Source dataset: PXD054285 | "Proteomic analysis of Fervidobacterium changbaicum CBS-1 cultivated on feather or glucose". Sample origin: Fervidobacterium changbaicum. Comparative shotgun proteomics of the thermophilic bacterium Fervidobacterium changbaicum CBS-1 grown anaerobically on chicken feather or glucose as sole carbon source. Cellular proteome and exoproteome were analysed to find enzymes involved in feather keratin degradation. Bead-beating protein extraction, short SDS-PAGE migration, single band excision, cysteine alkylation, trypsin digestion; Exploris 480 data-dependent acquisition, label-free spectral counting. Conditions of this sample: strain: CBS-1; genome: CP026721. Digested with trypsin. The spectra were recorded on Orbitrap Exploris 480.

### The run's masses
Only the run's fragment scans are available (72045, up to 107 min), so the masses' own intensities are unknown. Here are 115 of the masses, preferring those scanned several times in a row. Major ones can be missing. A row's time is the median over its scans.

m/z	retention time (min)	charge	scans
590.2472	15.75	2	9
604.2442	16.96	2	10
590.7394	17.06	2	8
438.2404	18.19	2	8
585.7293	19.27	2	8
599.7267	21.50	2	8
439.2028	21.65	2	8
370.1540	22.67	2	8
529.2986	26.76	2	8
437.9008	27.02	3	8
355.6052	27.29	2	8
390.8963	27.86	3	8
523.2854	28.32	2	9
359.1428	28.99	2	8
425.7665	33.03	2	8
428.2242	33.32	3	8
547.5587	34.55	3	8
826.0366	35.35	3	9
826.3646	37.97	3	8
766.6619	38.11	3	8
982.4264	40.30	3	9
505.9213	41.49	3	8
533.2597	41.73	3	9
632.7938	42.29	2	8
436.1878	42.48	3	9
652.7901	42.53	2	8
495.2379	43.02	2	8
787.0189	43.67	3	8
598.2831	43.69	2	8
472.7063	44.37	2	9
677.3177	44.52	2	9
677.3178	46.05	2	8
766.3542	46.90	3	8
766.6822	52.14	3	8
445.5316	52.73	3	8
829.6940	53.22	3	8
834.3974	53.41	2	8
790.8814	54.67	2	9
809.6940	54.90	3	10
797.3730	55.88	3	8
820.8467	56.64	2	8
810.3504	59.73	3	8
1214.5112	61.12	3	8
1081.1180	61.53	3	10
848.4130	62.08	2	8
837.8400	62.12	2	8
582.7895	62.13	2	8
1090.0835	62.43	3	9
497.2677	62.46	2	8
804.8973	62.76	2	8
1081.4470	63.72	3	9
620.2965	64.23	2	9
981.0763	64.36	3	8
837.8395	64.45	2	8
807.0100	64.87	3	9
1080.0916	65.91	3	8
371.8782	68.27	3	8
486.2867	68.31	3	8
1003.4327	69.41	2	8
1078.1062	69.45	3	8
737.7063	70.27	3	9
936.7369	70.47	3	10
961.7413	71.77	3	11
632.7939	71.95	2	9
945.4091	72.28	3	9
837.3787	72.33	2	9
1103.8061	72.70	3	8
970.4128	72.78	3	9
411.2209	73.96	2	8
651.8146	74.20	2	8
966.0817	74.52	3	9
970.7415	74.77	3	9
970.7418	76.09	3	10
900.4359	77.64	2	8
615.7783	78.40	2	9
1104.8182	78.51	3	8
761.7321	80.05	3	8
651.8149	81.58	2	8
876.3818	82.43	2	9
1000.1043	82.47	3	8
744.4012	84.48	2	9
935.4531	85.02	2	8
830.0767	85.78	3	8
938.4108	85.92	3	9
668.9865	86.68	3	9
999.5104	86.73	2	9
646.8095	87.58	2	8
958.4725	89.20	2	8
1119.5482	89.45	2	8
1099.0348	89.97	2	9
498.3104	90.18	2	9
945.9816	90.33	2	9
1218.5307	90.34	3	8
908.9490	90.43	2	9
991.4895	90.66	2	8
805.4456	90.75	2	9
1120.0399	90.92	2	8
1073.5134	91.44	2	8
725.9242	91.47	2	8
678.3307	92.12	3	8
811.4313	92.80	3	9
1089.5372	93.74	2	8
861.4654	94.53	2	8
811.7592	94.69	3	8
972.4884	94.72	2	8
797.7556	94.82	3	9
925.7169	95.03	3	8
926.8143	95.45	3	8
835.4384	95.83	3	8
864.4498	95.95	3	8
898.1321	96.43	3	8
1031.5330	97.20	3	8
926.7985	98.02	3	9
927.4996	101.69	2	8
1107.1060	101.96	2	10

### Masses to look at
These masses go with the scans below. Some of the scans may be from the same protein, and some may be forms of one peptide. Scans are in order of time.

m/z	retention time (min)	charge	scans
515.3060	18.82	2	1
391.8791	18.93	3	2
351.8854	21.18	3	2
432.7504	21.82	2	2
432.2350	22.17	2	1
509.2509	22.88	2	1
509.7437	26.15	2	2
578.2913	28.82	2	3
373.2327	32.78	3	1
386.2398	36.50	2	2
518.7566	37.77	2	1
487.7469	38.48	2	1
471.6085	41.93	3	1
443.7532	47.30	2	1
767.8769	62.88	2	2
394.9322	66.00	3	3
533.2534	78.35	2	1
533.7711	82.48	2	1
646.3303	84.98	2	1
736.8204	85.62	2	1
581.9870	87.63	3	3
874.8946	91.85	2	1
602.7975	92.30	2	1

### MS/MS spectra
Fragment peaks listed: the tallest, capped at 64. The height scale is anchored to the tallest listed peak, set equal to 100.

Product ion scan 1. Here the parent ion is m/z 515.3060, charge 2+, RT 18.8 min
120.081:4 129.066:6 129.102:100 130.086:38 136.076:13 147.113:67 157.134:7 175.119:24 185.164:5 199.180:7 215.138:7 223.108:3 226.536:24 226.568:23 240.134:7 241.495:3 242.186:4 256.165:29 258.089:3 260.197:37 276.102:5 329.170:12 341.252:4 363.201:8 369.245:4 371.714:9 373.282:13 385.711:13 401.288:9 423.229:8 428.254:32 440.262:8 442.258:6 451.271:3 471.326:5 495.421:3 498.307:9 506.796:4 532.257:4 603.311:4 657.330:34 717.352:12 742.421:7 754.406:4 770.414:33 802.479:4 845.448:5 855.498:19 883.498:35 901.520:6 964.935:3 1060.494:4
Fragment assignments: -
Assignment: no peptide assigned

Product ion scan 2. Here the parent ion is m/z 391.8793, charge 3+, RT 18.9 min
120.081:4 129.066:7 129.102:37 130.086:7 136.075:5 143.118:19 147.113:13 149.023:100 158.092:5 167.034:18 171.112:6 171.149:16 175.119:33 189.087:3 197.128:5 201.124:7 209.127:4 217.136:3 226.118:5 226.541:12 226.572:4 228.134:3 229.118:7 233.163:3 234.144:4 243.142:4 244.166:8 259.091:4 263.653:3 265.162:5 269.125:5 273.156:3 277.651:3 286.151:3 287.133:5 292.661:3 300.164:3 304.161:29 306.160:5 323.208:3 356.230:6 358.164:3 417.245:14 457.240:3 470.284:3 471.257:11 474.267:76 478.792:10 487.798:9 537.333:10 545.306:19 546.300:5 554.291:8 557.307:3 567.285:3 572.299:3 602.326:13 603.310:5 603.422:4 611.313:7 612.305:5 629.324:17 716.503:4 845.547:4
Fragment assignments: y1 +R (175.12), y2 +E (304.16), y3 +L (417.25), y3^2 (209.13), y4 +G (474.27), y5 +A (545.31), y5^2 (273.16), y6 +G (602.33), b2 +KN (243.14), b3 +I (356.23), b4 +D (471.26), b5 +T (572.30), b6 +G (629.32), y1-17 (158.09), y2-18 (286.15), y2-17 (287.13), y4-17 (457.24), y6-18^2 (292.66), b2-17 (226.12), b5-18 (554.29), b5-18^2 (277.65), b6-18 (611.31), b6-17 (612.31), b6-18^2 (306.16), internal GA (129.07), internal GL-28 (143.12), internal GL (171.11), internal ID-28 (201.12), internal NI (228.13), internal ID (229.12)
Assignment: KNIDTGAGLER
Est. probability: 99%
Alternatives: none close

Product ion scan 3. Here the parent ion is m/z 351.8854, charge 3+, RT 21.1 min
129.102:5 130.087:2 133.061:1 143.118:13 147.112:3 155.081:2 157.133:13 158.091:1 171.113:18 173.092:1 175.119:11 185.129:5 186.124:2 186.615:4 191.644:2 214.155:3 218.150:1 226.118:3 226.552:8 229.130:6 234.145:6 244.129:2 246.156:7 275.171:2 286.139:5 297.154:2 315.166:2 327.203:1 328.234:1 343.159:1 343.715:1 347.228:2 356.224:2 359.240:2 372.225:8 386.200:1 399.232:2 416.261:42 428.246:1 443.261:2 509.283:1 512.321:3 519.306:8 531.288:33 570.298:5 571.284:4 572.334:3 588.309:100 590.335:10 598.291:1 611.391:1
Fragment assignments: -
Assignment: no confident match
Part of the spectrum fits: LGDGIAR/2 at m/z 351.20, with b2 (171.11), y1 (175.12), y2 (246.16), b3 (286.14), b4 (343.16), y3 (359.24), y4 (416.26), y5 (531.29), y6 (588.31)

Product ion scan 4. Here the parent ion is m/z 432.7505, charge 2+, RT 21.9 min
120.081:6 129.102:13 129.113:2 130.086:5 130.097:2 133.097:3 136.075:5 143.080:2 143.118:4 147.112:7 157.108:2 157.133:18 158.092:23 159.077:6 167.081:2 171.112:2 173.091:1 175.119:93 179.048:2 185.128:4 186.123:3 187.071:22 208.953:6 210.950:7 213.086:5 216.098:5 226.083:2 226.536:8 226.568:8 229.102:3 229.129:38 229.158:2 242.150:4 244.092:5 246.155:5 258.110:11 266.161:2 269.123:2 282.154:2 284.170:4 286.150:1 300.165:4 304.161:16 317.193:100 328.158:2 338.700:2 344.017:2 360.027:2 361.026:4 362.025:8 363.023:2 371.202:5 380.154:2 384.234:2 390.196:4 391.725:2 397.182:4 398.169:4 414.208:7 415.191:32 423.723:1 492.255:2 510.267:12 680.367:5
Fragment assignments: y1 +K (147.11), y2 +H (284.17), y4 +PE (510.27), y6 +GI (680.37), b2 +AI (185.13), b3 +G (242.15), y1-18 (129.10), y1-17 (130.09), y2-18 (266.16), y4-18 (492.26), a2 (157.13)
Assignment: AIGIPEHK
Est. probability: 60%
Alternatives: none close

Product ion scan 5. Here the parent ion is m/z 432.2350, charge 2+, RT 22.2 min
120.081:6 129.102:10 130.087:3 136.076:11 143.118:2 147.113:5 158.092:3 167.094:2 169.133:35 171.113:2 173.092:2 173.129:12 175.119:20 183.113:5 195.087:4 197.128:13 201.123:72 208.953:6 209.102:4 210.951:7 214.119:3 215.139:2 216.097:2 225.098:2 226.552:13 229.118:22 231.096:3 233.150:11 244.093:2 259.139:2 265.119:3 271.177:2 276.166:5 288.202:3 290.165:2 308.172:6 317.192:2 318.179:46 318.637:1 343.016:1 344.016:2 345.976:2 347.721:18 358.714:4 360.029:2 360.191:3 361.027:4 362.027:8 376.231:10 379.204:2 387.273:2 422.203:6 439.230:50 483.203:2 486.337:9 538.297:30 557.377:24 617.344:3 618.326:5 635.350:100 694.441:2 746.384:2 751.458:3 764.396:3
Fragment assignments: y1 +R (175.12), y2 +T (276.17), y3 +Y (439.23), y4 +V (538.30), y5 +P (635.35), y5^2 (318.18), y6 +E (764.40), b2 +VE (229.12), y1-17 (158.09), y2-17 (259.14), y3-17 (422.20), y5-18 (617.34), y5-17 (618.33), y6-18 (746.38), a2 (201.12), internal PV-28 (169.13), internal PV (197.13), internal YT (265.12), internal PVY (360.19), imm. Y (136.08)
Assignment: VEPVYTR
Est. probability: 99%
Alternatives: none close

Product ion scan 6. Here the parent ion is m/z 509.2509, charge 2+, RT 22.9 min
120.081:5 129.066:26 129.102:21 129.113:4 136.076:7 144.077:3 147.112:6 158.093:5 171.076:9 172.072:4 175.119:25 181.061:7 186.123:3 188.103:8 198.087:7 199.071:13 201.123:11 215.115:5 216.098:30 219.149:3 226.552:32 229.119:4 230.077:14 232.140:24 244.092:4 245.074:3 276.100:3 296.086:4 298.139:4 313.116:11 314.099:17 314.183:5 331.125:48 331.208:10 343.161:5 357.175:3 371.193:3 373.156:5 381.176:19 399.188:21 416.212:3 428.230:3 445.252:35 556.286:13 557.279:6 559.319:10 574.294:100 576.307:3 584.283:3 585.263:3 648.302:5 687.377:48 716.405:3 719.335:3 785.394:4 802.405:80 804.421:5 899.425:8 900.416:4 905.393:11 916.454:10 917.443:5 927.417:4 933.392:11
Fragment assignments: y1 +R (175.12), y2 +G (232.14), y3 +V (331.21), y4 +N (445.25), y5 +E (574.29), y6 +I (687.38), y7 +D (802.41), y8 +N (916.45), b2 +TN (216.10), b3 +D (331.13), y1-17 (158.09), y2-17 (215.12), y3-17 (314.18), y5-18 (556.29), y8-17 (899.43), b2-18 (198.09), b2-17 (199.07), b3-18 (313.12), b3-17 (314.10), a2 (188.10), internal DI-28 (201.12), internal DI (229.12), internal ND (230.08), internal EN (244.09), internal NDI (343.16), internal IEN (357.18), imm. R (129.11)
Assignment: TNDIENVGR
Est. probability: 99%
Alternatives: none close

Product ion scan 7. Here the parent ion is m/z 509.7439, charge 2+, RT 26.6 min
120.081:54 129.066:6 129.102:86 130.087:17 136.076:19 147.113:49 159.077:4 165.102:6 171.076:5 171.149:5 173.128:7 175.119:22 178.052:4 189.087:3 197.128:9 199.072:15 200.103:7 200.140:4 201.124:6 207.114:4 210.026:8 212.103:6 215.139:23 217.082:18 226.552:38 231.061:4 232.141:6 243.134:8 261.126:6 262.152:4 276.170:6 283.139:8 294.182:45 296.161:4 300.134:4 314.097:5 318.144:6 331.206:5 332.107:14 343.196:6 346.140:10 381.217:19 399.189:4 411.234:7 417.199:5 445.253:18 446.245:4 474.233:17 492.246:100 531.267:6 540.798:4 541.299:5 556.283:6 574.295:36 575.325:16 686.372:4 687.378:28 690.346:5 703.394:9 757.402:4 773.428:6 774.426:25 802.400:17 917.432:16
Against scan 6, this peptide measures about 0.99 Da heavier. The peaks in common include scan 6's y1, y2, y3, y4, y5, y6 and y7. Shifted by that mass: scan 6's b2 to 217.08, b3 to 332.11, y8 to 917.43.
Fragment assignments: y1 +R (175.12), y2 +G (232.14), y3 +V (331.21), y4 +N (445.25), y5 +E (574.30), y6 +I (687.38), y7 +D (802.40), y8 +N(deam) (917.43), b2 +TN(deam) (217.08), b3 +D (332.11), y5-18 (556.28), b2-18 (199.07), b3-18 (314.10), a2 (189.09)
Assignment: TN(deam)DIENVGR
Est. probability: 99%
Alternatives: none close

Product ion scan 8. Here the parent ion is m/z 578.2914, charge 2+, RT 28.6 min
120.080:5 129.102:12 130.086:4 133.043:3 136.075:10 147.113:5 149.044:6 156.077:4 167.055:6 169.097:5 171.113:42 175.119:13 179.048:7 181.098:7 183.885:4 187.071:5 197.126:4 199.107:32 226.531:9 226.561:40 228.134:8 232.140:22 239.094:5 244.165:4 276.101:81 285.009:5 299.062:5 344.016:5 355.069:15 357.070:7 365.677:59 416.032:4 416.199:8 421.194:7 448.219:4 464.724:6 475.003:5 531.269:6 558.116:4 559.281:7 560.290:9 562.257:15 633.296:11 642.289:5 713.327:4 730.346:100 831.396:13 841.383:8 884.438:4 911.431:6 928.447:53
Fragment assignments: y1 +R (175.12), y2 +G (232.14), y4 +TD (448.22), y5 +N (562.26), y6 +A (633.30), y7 +P (730.35), y7^2 (365.68), y8 +T (831.40), y8^2 (416.20), y9 +P (928.45), y9^2 (464.72), b3 +GGI (228.13), y7-17 (713.33), internal PA (169.10), internal GI (171.11), internal PT-18 (181.10), internal PT (199.11)
Assignment: GGIPTPANTDGR
Est. probability: 99%
Alternatives: none close

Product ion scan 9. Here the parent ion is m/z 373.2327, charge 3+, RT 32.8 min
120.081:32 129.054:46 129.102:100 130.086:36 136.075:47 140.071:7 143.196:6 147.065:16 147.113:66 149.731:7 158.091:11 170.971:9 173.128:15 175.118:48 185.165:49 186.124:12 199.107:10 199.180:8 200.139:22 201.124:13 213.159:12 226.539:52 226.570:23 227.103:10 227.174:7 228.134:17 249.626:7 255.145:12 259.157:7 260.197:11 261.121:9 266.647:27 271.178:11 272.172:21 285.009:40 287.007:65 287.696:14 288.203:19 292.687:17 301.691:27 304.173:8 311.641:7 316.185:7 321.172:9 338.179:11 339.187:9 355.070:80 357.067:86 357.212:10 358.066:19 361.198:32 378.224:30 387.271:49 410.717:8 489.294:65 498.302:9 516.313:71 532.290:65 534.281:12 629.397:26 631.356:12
Fragment assignments: y1 +R (175.12), y2 +L (288.20), y3 +V (387.27), y4 +E (516.31), y5 +L (629.40), b2 +RF (304.17), b3 +G (361.20), b4 +K (489.29), b5^2 +L (301.69), y1-17 (158.09), y2-17 (271.18), y4-18 (498.30), b5-18^2 (292.69), imm. F (120.08)
Assignment: RFGKLEVLR
Est. probability: 99%
Alternatives: none close

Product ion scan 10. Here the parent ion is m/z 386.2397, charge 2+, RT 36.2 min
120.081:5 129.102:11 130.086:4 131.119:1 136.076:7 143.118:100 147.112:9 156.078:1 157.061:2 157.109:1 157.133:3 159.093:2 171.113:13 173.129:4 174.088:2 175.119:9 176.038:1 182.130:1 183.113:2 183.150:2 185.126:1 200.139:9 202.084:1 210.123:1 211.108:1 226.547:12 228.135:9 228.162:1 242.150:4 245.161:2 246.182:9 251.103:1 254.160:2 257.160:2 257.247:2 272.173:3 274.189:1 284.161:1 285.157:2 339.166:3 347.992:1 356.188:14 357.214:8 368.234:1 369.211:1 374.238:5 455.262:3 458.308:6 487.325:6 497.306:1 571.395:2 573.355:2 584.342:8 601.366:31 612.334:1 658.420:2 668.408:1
Fragment assignments: y1 +K (147.11), y2 +V (246.18), y3 +Q (374.24), y4 +L (487.33), y5 +N (601.37), b2 +GI (171.11), b3 +N (285.16), y1-18 (129.10), y1-17 (130.09), y3-17 (357.21), y5-17 (584.34), a2 (143.12), a3 (257.16), internal IN-28 (200.14), internal IN (228.14), internal LQ (242.15), internal NLQV (455.26)
Assignment: GINLQVK
Est. probability: 95%
Alternatives: none close

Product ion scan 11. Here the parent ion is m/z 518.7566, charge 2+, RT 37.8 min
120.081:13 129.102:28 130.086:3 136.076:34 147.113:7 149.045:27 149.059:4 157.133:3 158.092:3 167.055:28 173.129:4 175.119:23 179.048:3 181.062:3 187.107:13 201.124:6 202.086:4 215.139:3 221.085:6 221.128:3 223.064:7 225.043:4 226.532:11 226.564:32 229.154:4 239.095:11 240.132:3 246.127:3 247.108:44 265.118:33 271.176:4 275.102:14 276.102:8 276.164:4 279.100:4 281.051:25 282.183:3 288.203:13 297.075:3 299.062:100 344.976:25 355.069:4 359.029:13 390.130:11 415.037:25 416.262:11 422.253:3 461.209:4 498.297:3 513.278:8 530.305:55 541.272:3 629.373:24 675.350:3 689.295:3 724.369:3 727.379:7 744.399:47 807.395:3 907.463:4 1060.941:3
Fragment assignments: y1 +R (175.12), y2 +L (288.20), y3 +Q (416.26), y4 +N (530.31), y5 +V (629.37), y6 +D (744.40), y7 +Y (907.46), y1-17 (158.09), y2-17 (271.18), y4-17 (513.28), y6-17 (727.38), b2-18 (275.10), b3-18 (390.13), a2 (265.12), imm. Y (136.08)
Assignment: EYDVNQLR
Est. probability: 99%
Alternatives: none close

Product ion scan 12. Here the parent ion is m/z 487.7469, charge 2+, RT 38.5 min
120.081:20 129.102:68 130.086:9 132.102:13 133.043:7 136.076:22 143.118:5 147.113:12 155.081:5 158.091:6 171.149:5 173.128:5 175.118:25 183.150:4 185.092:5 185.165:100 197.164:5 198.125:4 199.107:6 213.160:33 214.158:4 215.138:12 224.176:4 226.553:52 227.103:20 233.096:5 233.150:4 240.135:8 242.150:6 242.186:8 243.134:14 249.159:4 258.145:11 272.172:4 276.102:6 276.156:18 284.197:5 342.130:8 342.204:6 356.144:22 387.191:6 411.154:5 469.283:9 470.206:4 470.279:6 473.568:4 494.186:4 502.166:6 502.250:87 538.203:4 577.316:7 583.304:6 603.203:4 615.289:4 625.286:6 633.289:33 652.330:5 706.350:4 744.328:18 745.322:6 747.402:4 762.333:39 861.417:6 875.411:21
Fragment assignments: y1 +K (147.11), y2 +E (276.16), y4 +PE (502.25), y5 +M (633.29), y6 +E (762.33), y7 +L (875.41), b2 +VL (213.16), b3 +E (342.20), y1-18 (129.10), y1-17 (130.09), y2-18 (258.15), y3-18 (387.19), y6-18 (744.33), a2 (185.17), internal PE-28 (199.11), internal LE-28 (215.14), internal PE (227.10), internal LE (243.13), internal PEE (356.14)
Assignment: VLEMPEEK
Est. probability: 99%
Alternatives: none close

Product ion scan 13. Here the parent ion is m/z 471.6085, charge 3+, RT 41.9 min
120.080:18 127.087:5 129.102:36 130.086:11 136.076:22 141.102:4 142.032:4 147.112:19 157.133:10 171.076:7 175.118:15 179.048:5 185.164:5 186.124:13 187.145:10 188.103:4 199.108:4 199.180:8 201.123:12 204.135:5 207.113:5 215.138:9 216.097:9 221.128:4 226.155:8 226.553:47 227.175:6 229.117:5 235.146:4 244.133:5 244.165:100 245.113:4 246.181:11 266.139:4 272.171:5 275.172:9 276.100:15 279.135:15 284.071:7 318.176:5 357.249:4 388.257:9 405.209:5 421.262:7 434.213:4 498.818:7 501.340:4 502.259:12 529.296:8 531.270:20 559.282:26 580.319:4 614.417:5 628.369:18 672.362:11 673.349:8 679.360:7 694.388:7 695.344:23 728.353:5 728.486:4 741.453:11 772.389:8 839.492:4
Fragment assignments: y1 +K (147.11), y2 +G (204.14), y4 +GG (318.18), y5 +S (405.21), y6 +P (502.26), y7 +G (559.28), y8 +I (672.36), b2 +KG (186.12), b5 +ETI (529.30), b6 +V (628.37), b7 +I (741.45), y1-18 (129.10), y1-17 (130.09)
Assignment: KGETIVIIGPSGGGK
Est. probability: 99%
Alternatives: none close

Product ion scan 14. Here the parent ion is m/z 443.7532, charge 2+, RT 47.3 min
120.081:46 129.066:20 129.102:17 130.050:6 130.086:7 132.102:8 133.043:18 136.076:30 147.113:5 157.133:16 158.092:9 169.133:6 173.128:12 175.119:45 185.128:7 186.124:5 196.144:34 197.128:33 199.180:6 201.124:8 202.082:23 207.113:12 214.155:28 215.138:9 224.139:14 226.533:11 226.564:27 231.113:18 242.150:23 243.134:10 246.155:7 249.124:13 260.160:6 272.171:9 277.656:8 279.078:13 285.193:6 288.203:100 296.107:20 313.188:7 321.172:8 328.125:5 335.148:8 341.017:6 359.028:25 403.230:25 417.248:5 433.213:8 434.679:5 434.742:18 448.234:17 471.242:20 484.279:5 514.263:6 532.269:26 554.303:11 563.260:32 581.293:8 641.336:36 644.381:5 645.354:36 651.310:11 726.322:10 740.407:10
Fragment assignments: y1 +R (175.12), y2 +L (288.20), y3 +D (403.23), y4 +E (532.27), y5 +I (645.35), b2 +LQ (242.15), b4 +IE (484.28), y1-17 (158.09), y4-18 (514.26), b2-18 (224.14), b5-18 (581.29), a2 (214.16), precursor-18^2 (434.74), internal IEDL (471.24)
Assignment: LQIEDLR
Est. probability: 95%
Alternatives: none close
Another precursor seems to contribute: EFISNVSHELR/3 at m/z 444.23, with y3 (417.25), y4 (554.30), y5 (641.34), y6 (740.41)

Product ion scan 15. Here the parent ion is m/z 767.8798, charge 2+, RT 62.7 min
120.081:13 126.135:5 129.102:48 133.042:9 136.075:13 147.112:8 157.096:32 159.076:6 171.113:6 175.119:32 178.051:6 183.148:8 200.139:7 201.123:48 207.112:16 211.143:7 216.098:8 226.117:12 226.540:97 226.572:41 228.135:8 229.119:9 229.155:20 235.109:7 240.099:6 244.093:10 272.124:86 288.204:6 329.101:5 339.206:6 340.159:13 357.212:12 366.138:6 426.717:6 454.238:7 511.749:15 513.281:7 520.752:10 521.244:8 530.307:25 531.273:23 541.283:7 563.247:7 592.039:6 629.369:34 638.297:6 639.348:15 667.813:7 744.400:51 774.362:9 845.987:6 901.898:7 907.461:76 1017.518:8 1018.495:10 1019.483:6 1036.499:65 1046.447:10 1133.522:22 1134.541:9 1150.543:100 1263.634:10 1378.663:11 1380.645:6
Compared with scan 11, this peptide measures about 498.25 Da heavier. Recurring here: scan 11's y1, y2, y4, y5, y6 and y7.
Fragment assignments: y1 +R (175.12), y2 +L (288.20), y4 +NQ (530.31), y5 +V (629.37), y6 +D (744.40), y7 +Y (907.46), y7^2 (454.24), y8 +E (1036.50), y9 +N (1150.54), y10 +I (1263.63), y11 +D (1378.66), b2 +GV (157.10), b3 +D (272.12), y4-17 (513.28), y8-18 (1018.50), y8-17 (1019.48), y9-17 (1133.52), a2 (129.10), internal IN-28 (200.14), internal DI-28 (201.12), internal NE-28 (216.10), internal IN (228.14), internal DI (229.12), internal NE (244.09), imm. Y (136.08)
Assignment: GVDINEYDVNQLR
Est. probability: 99%
Alternatives: none close

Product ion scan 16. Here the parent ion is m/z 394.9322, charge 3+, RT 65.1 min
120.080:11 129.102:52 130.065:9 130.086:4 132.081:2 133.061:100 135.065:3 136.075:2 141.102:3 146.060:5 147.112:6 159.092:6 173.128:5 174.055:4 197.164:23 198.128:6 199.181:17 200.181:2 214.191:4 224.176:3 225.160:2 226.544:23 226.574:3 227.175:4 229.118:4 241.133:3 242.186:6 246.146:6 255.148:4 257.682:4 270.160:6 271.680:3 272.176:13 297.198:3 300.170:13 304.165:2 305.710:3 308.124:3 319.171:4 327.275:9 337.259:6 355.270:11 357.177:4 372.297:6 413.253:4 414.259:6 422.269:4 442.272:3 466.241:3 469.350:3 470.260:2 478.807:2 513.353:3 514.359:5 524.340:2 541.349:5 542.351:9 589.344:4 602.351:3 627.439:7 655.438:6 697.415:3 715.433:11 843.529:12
Fragment assignments: y1 +K (147.11), y5 (602.35), y6 +I (715.43), y7 +K (843.53), y7^2 (422.27), y8^2 +I (478.81), b2 +II (227.18), y1-18 (129.10), y1-17 (130.09), a2 (199.18)
Assignment: IIIKIENLVK
Est. probability: 90%
Alternatives: none close

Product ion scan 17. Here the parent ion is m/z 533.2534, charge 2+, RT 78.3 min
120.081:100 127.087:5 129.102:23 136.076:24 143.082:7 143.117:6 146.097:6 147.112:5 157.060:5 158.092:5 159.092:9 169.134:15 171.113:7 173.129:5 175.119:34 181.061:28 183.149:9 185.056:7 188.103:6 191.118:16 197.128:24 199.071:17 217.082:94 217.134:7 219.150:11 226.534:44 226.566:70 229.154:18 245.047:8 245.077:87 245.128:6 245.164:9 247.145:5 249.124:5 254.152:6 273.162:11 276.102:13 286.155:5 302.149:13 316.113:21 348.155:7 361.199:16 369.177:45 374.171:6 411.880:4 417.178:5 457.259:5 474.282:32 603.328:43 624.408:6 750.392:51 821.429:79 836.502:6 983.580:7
Fragment assignments: y1 +R (175.12), y2 +W (361.20), y3 +I (474.28), y4 +E (603.33), y5 +F (750.39), y6 +A (821.43), b2 +DE (245.08), b3 +A (316.11), y1-17 (158.09), y3-17 (457.26), a2 (217.08), internal EAF (348.16), imm. F (120.08), imm. W (159.09)
Assignment: DEAFEIWR
Est. probability: 99%
Alternatives: none close

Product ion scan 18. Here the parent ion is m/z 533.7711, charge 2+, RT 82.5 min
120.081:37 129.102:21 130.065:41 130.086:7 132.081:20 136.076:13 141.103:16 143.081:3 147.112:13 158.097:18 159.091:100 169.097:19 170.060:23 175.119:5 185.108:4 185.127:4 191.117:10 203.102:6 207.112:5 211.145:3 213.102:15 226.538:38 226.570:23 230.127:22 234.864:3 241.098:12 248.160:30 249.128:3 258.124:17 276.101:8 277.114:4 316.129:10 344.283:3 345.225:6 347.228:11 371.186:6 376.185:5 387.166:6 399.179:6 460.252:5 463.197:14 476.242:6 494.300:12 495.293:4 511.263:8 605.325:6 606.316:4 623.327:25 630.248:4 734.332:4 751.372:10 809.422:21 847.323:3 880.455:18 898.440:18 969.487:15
Fragment assignments: y1 +K (147.11), y2 +T (248.16), y3 +V (347.23), y4 +F (494.30), y6 +WE (809.42), y7 +A (880.46), b2 +WA (258.12), y1-18 (129.10), y1-17 (130.09), y5-18 (605.33), y5-17 (606.32), a2 (230.13), internal EFV (376.19), internal AWE (387.17), internal WEF (463.20), imm. F (120.08), imm. W (159.09)
Assignment: WAWEFVTK
Est. probability: 99%
Alternatives: none close

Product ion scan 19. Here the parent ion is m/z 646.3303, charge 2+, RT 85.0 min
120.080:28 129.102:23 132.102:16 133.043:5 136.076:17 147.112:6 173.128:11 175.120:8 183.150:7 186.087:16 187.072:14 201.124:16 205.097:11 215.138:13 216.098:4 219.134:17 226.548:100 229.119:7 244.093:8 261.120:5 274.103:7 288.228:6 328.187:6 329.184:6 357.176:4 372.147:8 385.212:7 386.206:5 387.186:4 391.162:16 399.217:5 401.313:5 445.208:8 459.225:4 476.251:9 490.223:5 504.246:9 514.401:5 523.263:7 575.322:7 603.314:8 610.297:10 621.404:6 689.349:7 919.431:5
Fragment assignments: -
Assignment: no peptide assigned

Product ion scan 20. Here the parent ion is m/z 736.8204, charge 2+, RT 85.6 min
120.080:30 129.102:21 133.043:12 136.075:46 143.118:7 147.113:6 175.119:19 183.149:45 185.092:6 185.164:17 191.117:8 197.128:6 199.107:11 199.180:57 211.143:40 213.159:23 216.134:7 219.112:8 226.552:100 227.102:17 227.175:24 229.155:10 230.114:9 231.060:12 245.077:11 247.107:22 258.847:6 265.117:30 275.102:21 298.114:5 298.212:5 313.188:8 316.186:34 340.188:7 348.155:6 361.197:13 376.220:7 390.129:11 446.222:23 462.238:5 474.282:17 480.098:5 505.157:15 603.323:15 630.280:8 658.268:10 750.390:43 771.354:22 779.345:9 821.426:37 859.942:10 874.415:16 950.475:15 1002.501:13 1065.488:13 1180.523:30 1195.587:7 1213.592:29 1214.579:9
Relative to scan 17, the neutral mass is about 407.13 Da heavier. The peaks in common include scan 17's y1, y2, y3, y4, y5 and y6.
Fragment assignments: y1 +R (175.12), y2 +W (361.20), y3 +I (474.28), y4 +E (603.32), y5 +F (750.39), y6 +A (821.43), y7 +E (950.48), y8 +D (1065.49), y9 +D (1180.52), b2-18 (275.10), b3-18 (390.13), b4-18 (505.16), a2 (265.12), internal EAF (348.16), imm. F (120.08), imm. Y (136.08)
Assignment: EYDDEAFEIWR
Est. probability: 99%
Alternatives: none close

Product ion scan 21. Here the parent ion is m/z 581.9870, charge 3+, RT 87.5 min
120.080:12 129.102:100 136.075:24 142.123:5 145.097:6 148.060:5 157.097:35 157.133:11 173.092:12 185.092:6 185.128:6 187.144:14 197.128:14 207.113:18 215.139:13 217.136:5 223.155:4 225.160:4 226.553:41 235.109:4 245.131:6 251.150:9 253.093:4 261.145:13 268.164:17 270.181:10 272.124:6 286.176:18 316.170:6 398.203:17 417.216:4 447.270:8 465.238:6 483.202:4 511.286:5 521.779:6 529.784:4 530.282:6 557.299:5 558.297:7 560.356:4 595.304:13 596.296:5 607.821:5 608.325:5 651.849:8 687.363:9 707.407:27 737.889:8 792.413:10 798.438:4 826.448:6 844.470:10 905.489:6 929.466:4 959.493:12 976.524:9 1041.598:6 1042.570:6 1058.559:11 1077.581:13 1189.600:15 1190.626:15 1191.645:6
Fragment assignments: -
Assignment: no confident match

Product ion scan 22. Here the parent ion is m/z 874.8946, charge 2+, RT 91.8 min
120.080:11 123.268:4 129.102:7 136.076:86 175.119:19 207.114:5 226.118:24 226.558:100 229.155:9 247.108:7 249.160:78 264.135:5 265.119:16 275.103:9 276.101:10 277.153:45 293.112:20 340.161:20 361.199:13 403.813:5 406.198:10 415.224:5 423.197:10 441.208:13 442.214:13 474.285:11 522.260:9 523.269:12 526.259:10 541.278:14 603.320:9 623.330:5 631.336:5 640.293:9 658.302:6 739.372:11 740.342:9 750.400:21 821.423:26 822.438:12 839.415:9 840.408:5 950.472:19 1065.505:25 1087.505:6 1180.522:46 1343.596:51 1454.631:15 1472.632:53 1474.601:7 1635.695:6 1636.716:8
Compared with scan 20, this peptide measures about 276.15 Da heavier. The peaks in common include scan 20's y2, y3, y4, y5, y6, y7, y8 and y9.
Fragment assignments: y1 +R (175.12), y2 +W (361.20), y3 +I (474.29), y4 +E (603.32), y5 +F (750.40), y6 +A (821.42), y7 +E (950.47), y8 +D (1065.51), y9 +D (1180.52), y10 +Y (1343.60), y11 +E (1472.63), y12 +Y (1635.70), b2 +IY (277.15), b3 +E (406.20), y11-18 (1454.63), a2 (249.16), internal YE-28 (265.12), internal YE-18 (275.10), internal YE (293.11), imm. F (120.08), imm. Y (136.08)
Assignment: IYEYDDEAFEIWR
Est. probability: 99%
Alternatives: none close

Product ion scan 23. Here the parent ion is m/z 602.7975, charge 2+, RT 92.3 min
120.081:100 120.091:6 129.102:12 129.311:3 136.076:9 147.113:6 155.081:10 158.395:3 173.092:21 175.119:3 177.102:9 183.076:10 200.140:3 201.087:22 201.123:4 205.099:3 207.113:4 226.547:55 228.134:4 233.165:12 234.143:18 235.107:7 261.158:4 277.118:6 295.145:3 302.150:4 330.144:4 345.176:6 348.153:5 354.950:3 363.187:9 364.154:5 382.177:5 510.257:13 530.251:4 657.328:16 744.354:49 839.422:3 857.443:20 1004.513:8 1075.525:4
Fragment assignments: y1 +K (147.11), y2 +S (234.14), y3 +E (363.19), y4 +F (510.26), y5 +F (657.33), y6 +S (744.35), y7 +L (857.44), y8 +F (1004.51), y9 +A (1075.53), b2 +EA (201.09), b3 +F (348.15), y1-18 (129.10), y3-18 (345.18), y7-18 (839.42), b2-18 (183.08), b3-18 (330.14), b5-18 (530.25), a2 (173.09), internal LS (201.12), internal SF-28 (207.11), internal FL-28 (233.17), internal SF (235.11), internal FL (261.16), internal FE (277.12), internal FF (295.15), internal SFF (382.18), imm. F (120.08)
Assignment: EAFLSFFESK
Est. probability: 99%
Alternatives: none close

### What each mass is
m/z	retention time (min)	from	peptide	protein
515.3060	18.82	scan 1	no label	-
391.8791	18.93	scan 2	KNIDTGAGLER	alaS
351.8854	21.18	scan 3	no label	-
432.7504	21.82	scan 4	AIGIPEHK (uncertain)	alaS, if the peptide is right
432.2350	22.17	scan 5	VEPVYTR	alaS
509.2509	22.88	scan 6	TNDIENVGR	alaS
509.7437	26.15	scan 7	TN(deam)DIENVGR	alaS
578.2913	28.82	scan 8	GGIPTPANTDGR	alaS
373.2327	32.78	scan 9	RFGKLEVLR	Amino acid ABC transporter ATP-binding protein (A0ABX5QR23)
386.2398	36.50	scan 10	GINLQVK	Amino acid ABC transporter ATP-binding protein (A0ABX5QR23)
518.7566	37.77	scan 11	EYDVNQLR	Amino acid ABC transporter ATP-binding protein (A0ABX5QR23)
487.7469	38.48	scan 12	VLEMPEEK	alaS
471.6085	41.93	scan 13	KGETIVIIGPSGGGK	Amino acid ABC transporter ATP-binding protein (A0ABX5QR23)
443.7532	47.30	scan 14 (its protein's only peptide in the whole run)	LQIEDLR	Carbohydrate kinase (A0ABX5QTE4) (rests on one peptide)
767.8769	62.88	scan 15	GVDINEYDVNQLR	Amino acid ABC transporter ATP-binding protein (A0ABX5QR23)
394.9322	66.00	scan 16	IIIKIENLVK	Amino acid ABC transporter ATP-binding protein (A0ABX5QR23)
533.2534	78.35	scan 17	DEAFEIWR	alaS
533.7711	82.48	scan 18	WAWEFVTK	alaS
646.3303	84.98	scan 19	no label	-
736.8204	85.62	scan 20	EYDDEAFEIWR	alaS
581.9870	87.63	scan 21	no label	-
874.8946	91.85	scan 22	IYEYDDEAFEIWR	alaS
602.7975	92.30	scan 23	EAFLSFFESK	alaS

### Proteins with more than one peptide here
- Scans 2, 5, 6, 7, 8, 12, 17, 18, 20, 22 and 23: 10 peptides of Alanine--tRNA ligase (alaS, A0AAE5XBR6). These scans cover residues 11-20, 55-61, 71-79, 106-121, 126-138, 185-196 and 222-232 of its 867 residues. Scan 4 may belong here too.
- Scans 9, 10, 11, 13, 15 and 16: 6 peptides of Amino acid ABC transporter ATP-binding protein (CBS1_03545, A0ABX5QR23). These scans cover residues 21-61 and 83-95 of its 260 residues.